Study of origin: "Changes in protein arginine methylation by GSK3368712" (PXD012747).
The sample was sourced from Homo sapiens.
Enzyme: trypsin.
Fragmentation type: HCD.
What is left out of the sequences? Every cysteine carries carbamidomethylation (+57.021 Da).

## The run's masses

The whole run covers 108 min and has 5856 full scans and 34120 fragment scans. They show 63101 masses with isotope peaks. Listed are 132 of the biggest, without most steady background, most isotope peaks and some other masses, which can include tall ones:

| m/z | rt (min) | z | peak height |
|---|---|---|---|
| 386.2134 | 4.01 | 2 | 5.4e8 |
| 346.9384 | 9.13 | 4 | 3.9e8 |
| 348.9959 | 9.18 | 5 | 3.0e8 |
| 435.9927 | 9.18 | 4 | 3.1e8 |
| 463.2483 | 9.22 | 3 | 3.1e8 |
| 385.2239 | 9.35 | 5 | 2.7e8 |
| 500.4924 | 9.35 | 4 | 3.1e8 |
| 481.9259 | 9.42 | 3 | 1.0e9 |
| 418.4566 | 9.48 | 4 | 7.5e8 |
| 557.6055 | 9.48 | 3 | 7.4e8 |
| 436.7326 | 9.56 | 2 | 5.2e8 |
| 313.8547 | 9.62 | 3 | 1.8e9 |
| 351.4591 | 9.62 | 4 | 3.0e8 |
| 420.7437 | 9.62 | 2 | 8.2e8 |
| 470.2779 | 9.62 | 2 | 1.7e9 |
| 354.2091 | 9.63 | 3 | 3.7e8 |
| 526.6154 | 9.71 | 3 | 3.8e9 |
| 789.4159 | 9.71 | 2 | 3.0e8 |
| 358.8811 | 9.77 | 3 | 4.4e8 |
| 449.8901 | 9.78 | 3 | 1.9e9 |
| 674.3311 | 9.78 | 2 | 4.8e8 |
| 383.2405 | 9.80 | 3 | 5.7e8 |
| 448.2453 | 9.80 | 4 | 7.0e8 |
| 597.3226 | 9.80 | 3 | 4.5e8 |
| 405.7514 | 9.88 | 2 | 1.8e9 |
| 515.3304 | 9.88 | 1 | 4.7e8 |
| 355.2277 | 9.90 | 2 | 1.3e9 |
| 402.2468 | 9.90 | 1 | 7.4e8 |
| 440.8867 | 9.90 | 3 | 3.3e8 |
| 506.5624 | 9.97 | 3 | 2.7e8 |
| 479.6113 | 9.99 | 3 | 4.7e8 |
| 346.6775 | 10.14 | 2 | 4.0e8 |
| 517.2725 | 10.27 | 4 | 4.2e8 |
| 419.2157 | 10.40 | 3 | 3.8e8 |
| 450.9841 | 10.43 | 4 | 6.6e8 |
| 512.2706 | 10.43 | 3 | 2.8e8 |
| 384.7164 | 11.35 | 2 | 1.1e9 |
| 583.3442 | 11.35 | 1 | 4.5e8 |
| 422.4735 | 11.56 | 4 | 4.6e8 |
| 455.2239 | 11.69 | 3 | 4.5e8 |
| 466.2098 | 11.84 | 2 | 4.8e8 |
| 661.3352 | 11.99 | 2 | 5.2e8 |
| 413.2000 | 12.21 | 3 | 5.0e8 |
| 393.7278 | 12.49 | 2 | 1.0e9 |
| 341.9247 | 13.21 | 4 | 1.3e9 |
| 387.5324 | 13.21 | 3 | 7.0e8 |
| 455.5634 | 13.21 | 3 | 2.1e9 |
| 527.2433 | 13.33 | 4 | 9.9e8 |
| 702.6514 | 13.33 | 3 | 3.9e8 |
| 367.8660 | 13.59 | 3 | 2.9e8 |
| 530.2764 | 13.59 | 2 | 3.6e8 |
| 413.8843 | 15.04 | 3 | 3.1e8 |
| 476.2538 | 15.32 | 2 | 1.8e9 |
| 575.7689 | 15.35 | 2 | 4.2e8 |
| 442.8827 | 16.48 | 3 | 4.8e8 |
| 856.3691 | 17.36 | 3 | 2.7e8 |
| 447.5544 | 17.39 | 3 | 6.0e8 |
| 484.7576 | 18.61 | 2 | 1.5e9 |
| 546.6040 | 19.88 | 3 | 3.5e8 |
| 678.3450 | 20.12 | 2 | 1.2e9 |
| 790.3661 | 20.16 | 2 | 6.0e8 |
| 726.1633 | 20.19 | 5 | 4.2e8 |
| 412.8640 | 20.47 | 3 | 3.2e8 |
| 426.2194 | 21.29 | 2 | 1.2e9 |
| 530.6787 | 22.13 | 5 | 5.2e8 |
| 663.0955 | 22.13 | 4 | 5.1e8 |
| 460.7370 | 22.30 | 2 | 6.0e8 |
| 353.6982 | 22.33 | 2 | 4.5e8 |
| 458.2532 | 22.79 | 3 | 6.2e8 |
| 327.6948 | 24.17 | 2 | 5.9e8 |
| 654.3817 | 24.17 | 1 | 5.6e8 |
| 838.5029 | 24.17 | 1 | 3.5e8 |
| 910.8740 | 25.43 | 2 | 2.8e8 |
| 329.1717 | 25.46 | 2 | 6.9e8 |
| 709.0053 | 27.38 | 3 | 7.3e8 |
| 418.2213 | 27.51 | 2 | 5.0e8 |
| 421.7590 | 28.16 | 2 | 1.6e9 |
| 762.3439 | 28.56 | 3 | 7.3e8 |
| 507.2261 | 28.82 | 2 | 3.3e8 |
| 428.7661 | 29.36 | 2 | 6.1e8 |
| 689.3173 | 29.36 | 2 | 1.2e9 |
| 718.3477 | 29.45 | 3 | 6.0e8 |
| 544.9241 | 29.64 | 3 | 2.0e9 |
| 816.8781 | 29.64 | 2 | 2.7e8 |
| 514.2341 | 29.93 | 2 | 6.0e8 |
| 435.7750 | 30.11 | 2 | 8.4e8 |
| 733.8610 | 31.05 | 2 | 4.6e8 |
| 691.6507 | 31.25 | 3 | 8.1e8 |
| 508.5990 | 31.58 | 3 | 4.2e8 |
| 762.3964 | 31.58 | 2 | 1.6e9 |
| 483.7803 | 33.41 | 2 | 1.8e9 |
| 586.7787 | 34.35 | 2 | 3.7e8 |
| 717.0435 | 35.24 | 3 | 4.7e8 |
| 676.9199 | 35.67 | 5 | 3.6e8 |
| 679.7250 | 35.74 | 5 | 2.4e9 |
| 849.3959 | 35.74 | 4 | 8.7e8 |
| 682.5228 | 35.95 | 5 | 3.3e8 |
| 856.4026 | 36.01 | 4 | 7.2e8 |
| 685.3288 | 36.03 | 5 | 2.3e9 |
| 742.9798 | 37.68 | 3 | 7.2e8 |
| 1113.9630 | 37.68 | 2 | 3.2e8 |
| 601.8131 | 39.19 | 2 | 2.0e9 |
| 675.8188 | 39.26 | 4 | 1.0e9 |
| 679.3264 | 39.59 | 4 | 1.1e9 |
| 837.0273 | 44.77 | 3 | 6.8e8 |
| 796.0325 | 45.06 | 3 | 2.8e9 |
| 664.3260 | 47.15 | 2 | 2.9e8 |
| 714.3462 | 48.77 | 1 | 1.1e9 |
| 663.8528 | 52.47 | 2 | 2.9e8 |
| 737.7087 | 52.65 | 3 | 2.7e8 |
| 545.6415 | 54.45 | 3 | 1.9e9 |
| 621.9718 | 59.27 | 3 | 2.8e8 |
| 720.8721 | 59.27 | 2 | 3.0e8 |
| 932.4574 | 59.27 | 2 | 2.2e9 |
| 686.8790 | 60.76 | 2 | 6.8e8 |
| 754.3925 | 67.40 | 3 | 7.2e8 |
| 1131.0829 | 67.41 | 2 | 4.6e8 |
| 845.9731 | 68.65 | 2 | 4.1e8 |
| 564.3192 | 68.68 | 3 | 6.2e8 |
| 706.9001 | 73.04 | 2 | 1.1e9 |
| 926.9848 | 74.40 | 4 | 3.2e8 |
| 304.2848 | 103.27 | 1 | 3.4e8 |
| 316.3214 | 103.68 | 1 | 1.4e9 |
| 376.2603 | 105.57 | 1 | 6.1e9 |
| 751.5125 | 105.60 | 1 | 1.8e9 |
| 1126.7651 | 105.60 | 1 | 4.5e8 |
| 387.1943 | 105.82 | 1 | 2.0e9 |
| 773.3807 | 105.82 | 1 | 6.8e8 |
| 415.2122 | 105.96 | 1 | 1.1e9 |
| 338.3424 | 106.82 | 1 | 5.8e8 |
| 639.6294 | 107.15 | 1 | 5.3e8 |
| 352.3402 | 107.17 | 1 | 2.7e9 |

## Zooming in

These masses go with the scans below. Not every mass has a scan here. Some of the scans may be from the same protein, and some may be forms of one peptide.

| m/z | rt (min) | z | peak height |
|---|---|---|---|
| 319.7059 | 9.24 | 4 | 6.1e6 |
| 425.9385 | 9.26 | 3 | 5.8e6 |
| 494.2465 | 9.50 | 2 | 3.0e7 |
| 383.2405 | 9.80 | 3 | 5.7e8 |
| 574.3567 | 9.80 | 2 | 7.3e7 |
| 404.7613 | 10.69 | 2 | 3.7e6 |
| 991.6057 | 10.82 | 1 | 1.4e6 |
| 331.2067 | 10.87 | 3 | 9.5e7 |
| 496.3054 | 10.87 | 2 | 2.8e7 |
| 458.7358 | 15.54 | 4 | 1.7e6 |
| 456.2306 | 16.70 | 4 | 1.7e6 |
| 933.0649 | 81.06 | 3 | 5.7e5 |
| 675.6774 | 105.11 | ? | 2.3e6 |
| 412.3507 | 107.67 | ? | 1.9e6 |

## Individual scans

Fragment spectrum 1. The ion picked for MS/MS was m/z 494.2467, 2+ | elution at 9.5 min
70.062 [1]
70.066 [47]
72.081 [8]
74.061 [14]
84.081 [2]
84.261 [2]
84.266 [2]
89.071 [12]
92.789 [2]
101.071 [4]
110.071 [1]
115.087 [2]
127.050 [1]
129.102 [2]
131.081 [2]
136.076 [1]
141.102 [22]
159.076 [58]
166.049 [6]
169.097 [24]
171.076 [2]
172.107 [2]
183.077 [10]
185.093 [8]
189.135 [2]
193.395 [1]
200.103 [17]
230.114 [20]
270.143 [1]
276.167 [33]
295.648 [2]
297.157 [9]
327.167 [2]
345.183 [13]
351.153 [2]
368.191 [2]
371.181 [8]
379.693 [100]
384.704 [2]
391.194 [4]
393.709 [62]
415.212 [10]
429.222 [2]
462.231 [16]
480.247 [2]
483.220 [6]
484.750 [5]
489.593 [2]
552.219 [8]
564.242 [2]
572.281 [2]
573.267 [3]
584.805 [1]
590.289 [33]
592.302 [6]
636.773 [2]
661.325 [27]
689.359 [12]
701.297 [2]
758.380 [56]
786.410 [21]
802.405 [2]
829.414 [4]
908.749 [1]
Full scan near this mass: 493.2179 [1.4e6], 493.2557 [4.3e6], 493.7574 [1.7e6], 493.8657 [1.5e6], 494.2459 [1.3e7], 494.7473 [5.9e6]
Candidates: {"TGAPAQADSR(me)": "99%"}
Protein: Transcription factor BTF3 (BTF3, P20290)
Labelled peaks:
  189.135 y1
  276.167 y2
  391.194 y3
  462.231 y4
  590.289 y5
  295.648 y5++
  661.325 y6
  758.380 y7
  379.693 y7++
  829.414 y8
  415.212 y8++
  159.076 b2
  230.114 b3
  327.167 b4
  172.107 y1-NH3
  572.281 y5-H2O
  573.267 y5-NH3
  371.181 y7-NH3++
  74.061 a1
  131.081 a2
  141.102 int AP-CO
  169.097 int AP
  200.103 int AQ
  297.157 int PAQ
  368.191 int APAQ
  483.220 int PAQAD
  70.066 immonium P
  101.071 immonium Q

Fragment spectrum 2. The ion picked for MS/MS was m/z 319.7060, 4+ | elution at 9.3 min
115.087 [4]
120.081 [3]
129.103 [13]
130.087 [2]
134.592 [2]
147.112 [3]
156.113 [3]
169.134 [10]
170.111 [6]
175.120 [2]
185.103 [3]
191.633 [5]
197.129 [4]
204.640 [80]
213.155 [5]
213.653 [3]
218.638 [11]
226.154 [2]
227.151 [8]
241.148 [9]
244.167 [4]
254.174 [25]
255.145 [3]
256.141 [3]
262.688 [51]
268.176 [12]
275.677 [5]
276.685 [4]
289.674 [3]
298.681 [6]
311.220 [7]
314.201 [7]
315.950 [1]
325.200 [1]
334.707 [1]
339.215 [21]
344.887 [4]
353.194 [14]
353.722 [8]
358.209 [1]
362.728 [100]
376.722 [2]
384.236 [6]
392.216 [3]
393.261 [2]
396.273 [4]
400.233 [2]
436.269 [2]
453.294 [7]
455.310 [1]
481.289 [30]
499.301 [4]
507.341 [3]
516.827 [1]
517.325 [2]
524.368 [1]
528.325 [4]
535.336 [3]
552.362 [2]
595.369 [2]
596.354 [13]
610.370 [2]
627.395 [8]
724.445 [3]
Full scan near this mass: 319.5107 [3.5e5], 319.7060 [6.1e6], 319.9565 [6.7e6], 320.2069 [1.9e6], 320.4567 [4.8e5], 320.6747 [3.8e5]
Candidates: {"KRAPVPVR(me)GGPK": "99%"}
Protein: Interleukin enhancer-binding factor 3 (ILF3, Q12906)
Labelled peaks:
  147.112 y1
  244.167 y2
  358.209 y4
  528.325 y5
  627.395 y6
  314.201 y6++
  724.445 y7
  362.728 y7++
  453.294 b4
  227.151 b4++
  552.362 b5
  276.685 b5++
  516.827 b10++
  344.887 b10+++
  129.103 y1-H2O
  130.087 y1-NH3
  226.154 y2-H2O
  610.370 y6-NH3
  268.176 b2-NH3
  134.592 b2-NH3++
  339.215 b3-NH3
  170.111 b3-NH3++
  436.269 b4-NH3
  218.638 b4-NH3++
  535.336 b5-NH3
  524.368 a5
  325.200 int RAP
  384.236 int VR(me)GG
  481.289 int PVR(me)GG

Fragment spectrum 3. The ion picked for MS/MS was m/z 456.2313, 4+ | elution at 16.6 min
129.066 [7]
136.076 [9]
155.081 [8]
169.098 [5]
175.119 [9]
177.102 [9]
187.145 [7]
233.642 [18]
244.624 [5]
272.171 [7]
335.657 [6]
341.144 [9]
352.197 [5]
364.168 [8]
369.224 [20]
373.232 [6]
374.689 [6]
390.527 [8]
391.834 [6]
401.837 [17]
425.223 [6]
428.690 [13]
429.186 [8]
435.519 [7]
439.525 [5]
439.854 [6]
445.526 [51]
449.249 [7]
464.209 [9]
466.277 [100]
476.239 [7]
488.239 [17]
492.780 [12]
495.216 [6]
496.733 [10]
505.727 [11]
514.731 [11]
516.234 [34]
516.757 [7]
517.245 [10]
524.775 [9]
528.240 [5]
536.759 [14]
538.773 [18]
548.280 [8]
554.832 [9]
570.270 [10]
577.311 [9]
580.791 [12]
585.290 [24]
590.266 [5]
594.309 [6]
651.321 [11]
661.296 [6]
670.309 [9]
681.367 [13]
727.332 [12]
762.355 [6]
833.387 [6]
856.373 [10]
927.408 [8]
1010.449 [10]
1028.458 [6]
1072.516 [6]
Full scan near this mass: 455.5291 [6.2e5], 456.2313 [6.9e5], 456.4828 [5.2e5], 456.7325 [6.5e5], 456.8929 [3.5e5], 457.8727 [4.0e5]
Candidates: {"AR(me)GGCPGGEATLSQPPPR": "99%"}
Protein: Transcription factor BTF3 (BTF3, P20290)
Labelled peaks:
  175.119 y1
  272.171 y2
  369.224 y3
  466.277 y4
  233.642 y4++
  681.367 y6
  516.234 b5
  670.309 b7
  335.657 b7++
  727.332 b8
  364.168 b8++
  856.373 b9
  428.690 b9++
  927.408 b10
  464.209 b10++
  1028.458 b11
  514.731 b11++
  352.197 y3-NH3
  449.249 y4-NH3
  577.311 y5-NH3
  1010.449 b11-H2O
  505.727 b11-H2O++
  488.239 a5
  155.081 int PG
  341.144 int PGGE
Further peaks fit a co-eluting peptide: GAAPPAAATAYDRH (3+, m/z 456.89): b2 129.066, y4 590.266, y6 762.355, y7 833.387, y10 1072.516

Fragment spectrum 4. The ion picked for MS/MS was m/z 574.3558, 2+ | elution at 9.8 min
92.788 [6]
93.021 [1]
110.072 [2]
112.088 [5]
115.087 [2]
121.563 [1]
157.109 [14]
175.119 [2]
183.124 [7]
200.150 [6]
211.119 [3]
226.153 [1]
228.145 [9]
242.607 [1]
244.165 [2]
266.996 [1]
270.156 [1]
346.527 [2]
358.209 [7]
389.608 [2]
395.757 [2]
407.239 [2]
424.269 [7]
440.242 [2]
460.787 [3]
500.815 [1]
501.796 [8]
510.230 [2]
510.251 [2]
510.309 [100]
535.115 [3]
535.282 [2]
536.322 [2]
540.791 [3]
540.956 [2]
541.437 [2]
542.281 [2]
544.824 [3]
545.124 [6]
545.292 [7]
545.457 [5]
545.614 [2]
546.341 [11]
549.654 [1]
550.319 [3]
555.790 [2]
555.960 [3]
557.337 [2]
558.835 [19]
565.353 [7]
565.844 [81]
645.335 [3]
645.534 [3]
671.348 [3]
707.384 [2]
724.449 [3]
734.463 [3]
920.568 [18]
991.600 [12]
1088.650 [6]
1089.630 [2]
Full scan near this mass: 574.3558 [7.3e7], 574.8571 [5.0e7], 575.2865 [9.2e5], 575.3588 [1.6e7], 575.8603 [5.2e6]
Compared with scan 2, the neutral mass is about 128.10 Da lighter. Shared peaks include that scan's y2, y4 and y7. Shifted by that mass: scan 2's b5 to 424.269 (b4 here).
Candidates: {"RAPVPVR(me)GGPK": "98%"}
Protein: Interleukin enhancer-binding factor 3 (ILF3, Q12906)
Labelled peaks:
  244.165 y2
  358.209 y4
  724.449 y7
  920.568 y9
  460.787 y9++
  991.600 y10
  228.145 b2
  424.269 b4
  395.757 b7++
  226.153 y2-H2O
  211.119 b2-NH3
  407.239 b4-NH3
  200.150 a2
  565.353 prec-H2O++
  565.844 prec-NH3++
  112.088 immonium R-NH3

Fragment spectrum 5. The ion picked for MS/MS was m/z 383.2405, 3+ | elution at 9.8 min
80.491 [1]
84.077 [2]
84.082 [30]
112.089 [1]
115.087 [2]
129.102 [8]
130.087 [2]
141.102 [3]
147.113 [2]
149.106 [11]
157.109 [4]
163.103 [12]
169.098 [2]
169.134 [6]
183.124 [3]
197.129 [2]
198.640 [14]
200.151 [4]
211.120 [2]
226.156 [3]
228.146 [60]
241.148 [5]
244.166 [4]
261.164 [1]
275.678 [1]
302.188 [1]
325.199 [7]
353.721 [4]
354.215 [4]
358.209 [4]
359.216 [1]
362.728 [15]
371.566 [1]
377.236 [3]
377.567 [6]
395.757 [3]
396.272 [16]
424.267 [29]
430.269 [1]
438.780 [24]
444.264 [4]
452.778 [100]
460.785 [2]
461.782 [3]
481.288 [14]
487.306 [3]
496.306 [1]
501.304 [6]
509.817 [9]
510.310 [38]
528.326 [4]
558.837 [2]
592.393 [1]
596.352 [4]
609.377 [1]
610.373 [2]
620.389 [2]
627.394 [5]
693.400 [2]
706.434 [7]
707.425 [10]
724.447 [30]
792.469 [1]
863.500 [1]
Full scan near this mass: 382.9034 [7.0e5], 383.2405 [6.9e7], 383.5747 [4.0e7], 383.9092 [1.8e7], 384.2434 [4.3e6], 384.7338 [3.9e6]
Same neutral mass as scan 4, at another charge and at about the same time. The peaks in common include scan 4's b2, b4, b7++, y2, y4, y7 and y9++.
Candidates: {"RAPVPVR(me)GGPK": "99%"}
Protein: Interleukin enhancer-binding factor 3 (ILF3, Q12906)
Labelled peaks:
  147.113 y1
  244.166 y2
  358.209 y4
  528.326 y5
  627.394 y6
  724.447 y7
  362.728 y7++
  460.785 y9++
  496.306 y10++
  228.146 b2
  325.199 b3
  163.103 b3++
  424.267 b4
  261.164 b5++
  620.389 b6
  395.757 b7++
  452.778 b9++
  501.304 b10++
  129.102 y1-H2O
  130.087 y1-NH3
  226.156 y2-H2O
  610.373 y6-NH3
  707.425 y7-NH3
  354.215 y7-NH3++
  211.120 b2-NH3
  302.188 b6-NH3++
  444.264 b9-NH3++
  200.151 a2
  396.272 a4
  592.393 a6
  377.236 prec-H2O+++
  377.567 prec-NH3+++
  141.102 int AP-CO
  169.098 int AP
  169.134 int PV-CO
  197.129 int PV
  481.288 int PVR(me)GG
  84.082 immonium K-NH3
  112.089 immonium R-NH3

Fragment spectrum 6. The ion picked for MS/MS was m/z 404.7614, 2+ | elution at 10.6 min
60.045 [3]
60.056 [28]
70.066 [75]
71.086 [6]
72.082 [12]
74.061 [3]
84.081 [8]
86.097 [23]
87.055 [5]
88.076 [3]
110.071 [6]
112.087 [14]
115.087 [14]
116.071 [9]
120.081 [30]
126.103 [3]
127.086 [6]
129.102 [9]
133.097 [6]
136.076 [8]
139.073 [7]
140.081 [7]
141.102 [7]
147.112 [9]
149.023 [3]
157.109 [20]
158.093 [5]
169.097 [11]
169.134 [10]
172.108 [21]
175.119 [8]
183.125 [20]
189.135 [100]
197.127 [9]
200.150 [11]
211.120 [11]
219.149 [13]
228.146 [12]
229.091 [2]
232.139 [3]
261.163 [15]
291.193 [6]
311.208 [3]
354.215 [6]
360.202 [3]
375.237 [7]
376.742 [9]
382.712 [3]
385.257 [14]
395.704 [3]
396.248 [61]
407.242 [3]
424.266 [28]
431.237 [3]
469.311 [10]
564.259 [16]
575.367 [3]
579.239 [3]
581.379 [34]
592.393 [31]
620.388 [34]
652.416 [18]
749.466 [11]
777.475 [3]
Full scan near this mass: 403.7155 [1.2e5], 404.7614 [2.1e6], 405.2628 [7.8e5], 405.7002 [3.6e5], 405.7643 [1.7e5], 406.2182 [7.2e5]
Compared with scan 4, this peptide measures about 339.19 Da lighter. The peaks in common include that scan's b2 and b4. Moved by the same mass, divided by the ion's charge: that scan's y7 to 385.257 (y3 here), y9 to 581.379 (y5 here), y9++ to 291.193 (y5++ here), y10 to 652.416 (y6 here).
Candidates: {"RAPVPVR(me)": "98%"}
Protein: Interleukin enhancer-binding factor 3 (ILF3, Q12906)
Labelled peaks:
  189.135 y1
  385.257 y3
  581.379 y5
  291.193 y5++
  652.416 y6
  228.146 b2
  424.266 b4
  261.163 b5++
  620.388 b6
  172.108 y1-NH3
  211.120 b2-NH3
  407.242 b4-NH3
  200.150 a2
  592.393 a6
  396.248 prec-NH3++
  141.102 int AP-CO
  169.097 int AP
  169.134 int PV-CO
  197.127 int PV
  70.066 immonium P
  72.082 immonium V
  112.087 immonium R-NH3

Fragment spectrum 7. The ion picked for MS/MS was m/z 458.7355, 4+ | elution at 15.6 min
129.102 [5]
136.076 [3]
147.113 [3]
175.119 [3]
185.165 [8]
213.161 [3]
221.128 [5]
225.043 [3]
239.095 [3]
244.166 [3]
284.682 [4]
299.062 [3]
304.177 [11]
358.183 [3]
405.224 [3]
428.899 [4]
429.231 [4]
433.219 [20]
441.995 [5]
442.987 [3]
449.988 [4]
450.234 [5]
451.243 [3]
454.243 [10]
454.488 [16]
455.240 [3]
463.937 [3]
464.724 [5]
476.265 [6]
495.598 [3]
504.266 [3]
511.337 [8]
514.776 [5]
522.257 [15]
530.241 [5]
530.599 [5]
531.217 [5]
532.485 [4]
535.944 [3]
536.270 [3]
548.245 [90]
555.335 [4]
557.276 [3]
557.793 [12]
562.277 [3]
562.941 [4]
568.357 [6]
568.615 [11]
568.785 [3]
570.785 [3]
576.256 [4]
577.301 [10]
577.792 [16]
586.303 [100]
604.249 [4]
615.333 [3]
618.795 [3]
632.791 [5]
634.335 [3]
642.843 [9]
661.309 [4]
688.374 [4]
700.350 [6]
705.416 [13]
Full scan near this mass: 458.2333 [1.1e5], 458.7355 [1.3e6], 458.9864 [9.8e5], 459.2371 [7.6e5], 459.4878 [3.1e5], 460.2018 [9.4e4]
Candidates: {"RFEDLGSR(me)CEGPR(me)PK": "85%", "other": "15%"}
Protein: YLP motif-containing protein 1 (YLPM1, P49750)
Labelled peaks:
  147.113 y1
  244.166 y2
  511.337 y4
  568.357 y5
  284.682 y5++
  557.793 y9++
  586.303 y10++
  642.843 y11++
  428.899 y11+++
  304.177 b2
  433.219 b3
  548.245 b4
  632.791 b10++
  129.102 y1-H2O
  577.301 y10-H2O++
  577.792 y10-NH3++
  634.335 y11-NH3++
  530.241 b4-H2O
  531.217 b4-NH3
  405.224 a3
  454.243 int EGPR(me)
  429.231 y11+++ M+1

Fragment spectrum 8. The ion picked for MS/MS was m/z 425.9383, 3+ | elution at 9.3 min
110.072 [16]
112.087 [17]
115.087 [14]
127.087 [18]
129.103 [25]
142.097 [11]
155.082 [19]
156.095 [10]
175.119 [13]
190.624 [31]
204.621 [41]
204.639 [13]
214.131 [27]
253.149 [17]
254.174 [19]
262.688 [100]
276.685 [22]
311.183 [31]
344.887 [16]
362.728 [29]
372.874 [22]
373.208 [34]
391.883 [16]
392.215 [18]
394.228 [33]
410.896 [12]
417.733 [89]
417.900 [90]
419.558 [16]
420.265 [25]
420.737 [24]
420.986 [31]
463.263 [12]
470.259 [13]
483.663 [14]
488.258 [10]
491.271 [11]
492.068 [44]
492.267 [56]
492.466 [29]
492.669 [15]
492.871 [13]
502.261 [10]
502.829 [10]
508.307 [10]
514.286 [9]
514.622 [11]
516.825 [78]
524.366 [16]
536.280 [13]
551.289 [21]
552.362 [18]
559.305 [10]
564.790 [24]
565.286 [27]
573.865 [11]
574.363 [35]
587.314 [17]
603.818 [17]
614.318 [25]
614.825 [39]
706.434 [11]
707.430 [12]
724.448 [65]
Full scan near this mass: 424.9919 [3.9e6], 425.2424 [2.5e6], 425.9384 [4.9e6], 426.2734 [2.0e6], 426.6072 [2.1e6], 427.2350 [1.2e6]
The same neutral mass as scan 2, at another charge and at about the same time. Shared peaks include that scan's b5, b5++, b10++, y7 and y7++.
Candidates: {"KRAPVPVR(me)GGPK": "90%"}
Protein: Interleukin enhancer-binding factor 3 (ILF3, Q12906)
Labelled peaks:
  724.448 y7
  362.728 y7++
  574.363 y11++
  552.362 b5
  276.685 b5++
  516.825 b10++
  129.103 y1-H2O
  508.307 b10-NH3++
  524.366 a5
  420.265 prec-NH3+++
  112.087 immonium R-NH3

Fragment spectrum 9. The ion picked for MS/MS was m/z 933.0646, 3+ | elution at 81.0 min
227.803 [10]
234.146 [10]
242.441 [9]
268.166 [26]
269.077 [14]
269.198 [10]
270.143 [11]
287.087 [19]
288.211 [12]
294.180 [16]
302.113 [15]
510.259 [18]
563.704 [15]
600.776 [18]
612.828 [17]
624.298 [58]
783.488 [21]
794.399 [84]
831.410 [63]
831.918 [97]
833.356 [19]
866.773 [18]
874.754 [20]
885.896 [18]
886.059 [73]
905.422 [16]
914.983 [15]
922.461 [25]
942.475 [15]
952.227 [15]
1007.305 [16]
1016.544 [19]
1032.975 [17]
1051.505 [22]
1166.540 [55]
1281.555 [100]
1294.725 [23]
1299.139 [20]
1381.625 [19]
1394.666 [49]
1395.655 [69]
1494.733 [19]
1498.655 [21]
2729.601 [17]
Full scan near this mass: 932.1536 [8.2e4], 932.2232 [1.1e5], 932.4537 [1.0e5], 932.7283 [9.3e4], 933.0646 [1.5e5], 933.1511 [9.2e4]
Candidates: {"WDEDSFYGLWDTNDEQGLNSEFK via the M+2 peak": "90%"}
Protein: YLP motif-containing protein 1 (YLPM1, P49750)
Labelled peaks:
  294.180 y2
  510.259 y4
  624.298 y5
  794.399 y7
  922.461 y8
  1051.505 y9
  1166.540 y10
  1381.625 y12
  302.113 b2
  833.356 y14-NH3++

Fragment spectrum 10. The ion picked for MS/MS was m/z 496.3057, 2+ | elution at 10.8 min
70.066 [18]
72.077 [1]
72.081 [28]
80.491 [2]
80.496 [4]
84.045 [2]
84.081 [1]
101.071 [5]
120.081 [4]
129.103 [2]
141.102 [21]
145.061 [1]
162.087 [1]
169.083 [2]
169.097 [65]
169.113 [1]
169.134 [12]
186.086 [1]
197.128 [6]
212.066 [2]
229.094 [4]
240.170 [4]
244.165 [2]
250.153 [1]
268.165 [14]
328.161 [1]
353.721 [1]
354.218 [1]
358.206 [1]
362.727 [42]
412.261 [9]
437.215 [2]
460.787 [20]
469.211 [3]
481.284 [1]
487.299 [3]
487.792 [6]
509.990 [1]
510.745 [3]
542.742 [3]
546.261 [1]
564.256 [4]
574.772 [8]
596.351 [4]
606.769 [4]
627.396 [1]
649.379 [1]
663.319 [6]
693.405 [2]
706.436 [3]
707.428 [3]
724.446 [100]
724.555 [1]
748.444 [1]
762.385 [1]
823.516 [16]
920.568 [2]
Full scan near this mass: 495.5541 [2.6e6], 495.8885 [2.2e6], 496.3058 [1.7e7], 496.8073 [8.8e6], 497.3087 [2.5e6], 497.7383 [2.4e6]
Relative to scan 4, the neutral mass is about 156.10 Da lighter. The peaks in common include scan 4's y2, y4, y7, y9 and y9++. Moved by the same mass: that scan's b4 to 268.165 (b3 here).
Candidates: {"APVPVR(me)GGPK": "99%"}
Protein: Interleukin enhancer-binding factor 3 (ILF3, Q12906)
Labelled peaks:
  244.165 y2
  358.206 y4
  627.396 y6
  724.446 y7
  362.727 y7++
  823.516 y8
  412.261 y8++
  920.568 y9
  460.787 y9++
  169.097 b2
  268.165 b3
  748.444 b8
  129.103 y1-H2O
  250.153 b3-H2O
  141.102 a2
  240.170 a3
  487.299 prec-H2O++
  487.792 prec-NH3++
  169.134 int PV-CO
  197.128 int PV
  70.066 immonium P
  72.081 immonium V
  84.081 immonium K-NH3

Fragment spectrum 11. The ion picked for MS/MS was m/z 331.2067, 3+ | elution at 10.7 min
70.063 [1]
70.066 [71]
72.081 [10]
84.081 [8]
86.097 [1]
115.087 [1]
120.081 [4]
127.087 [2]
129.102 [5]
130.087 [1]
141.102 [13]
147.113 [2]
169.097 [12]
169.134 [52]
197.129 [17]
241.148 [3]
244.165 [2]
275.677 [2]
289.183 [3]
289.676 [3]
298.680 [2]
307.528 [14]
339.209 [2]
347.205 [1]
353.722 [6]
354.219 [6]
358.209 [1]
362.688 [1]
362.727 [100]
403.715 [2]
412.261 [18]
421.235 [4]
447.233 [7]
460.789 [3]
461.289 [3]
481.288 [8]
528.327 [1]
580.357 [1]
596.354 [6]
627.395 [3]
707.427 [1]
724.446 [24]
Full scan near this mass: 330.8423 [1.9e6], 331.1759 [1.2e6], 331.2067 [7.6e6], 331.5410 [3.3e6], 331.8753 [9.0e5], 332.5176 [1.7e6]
The same neutral mass as scan 10, at another charge and at about the same time. Shared peaks include that scan's b2, y2, y4, y6, y7, y7++, y8++ and y9++.
Candidates: {"APVPVR(me)GGPK": "99%"}
Protein: Interleukin enhancer-binding factor 3 (ILF3, Q12906)
Labelled peaks:
  147.113 y1
  244.165 y2
  358.209 y4
  528.327 y5
  627.395 y6
  724.446 y7
  362.727 y7++
  412.261 y8++
  460.789 y9++
  307.528 y9+++
  169.097 b2
  129.102 y1-H2O
  130.087 y1-NH3
  707.427 y7-NH3
  347.205 b4-H2O
  141.102 a2
  169.134 int PV-CO
  197.129 int PV
  481.288 int PVR(me)GG
  70.066 immonium P
  72.081 immonium V
  84.081 immonium K-NH3
  461.289 y9++ M+1

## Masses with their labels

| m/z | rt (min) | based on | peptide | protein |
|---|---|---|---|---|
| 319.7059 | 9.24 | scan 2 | KRAPVPVR(me)GGPK | ILF3 |
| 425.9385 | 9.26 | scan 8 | KRAPVPVR(me)GGPK | ILF3 |
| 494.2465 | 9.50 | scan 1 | TGAPAQADSR(me) | BTF3 |
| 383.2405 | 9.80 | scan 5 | RAPVPVR(me)GGPK | ILF3 |
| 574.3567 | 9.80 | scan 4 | RAPVPVR(me)GGPK | ILF3 |
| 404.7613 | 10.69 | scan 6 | RAPVPVR(me) | ILF3 |
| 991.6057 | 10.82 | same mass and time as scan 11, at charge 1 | APVPVR(me)GGPK | ILF3 |
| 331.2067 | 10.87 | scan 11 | APVPVR(me)GGPK | ILF3 |
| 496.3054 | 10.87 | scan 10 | APVPVR(me)GGPK | ILF3 |
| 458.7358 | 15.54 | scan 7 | RFEDLGSR(me)CEGPR(me)PK | YLPM1 |
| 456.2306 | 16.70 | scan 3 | AR(me)GGCPGGEATLSQPPPR | BTF3 |
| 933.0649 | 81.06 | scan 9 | WDEDSFYGLWDTNDEQGLNSEFK via the M+2 peak | YLPM1 |
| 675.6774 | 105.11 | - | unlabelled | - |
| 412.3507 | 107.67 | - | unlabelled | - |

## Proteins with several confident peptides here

- Scans 1 and 3: 2 peptides of Transcription factor BTF3 (BTF3, P20290). These scans cover residues 4-13 and 18-35 of its 206 residues.
- Scans 2, 4, 5, 6, 8, 10 and 11: 4 peptides of Interleukin enhancer-binding factor 3 (ILF3, Q12906). These scans cover residues 602-613 of its 894 residues.
- Scans 7 and 9: 2 peptides of YLP motif-containing protein 1 (YLPM1, P49750). These scans cover residues 767-781 and 1574-1596 of its 2146 residues.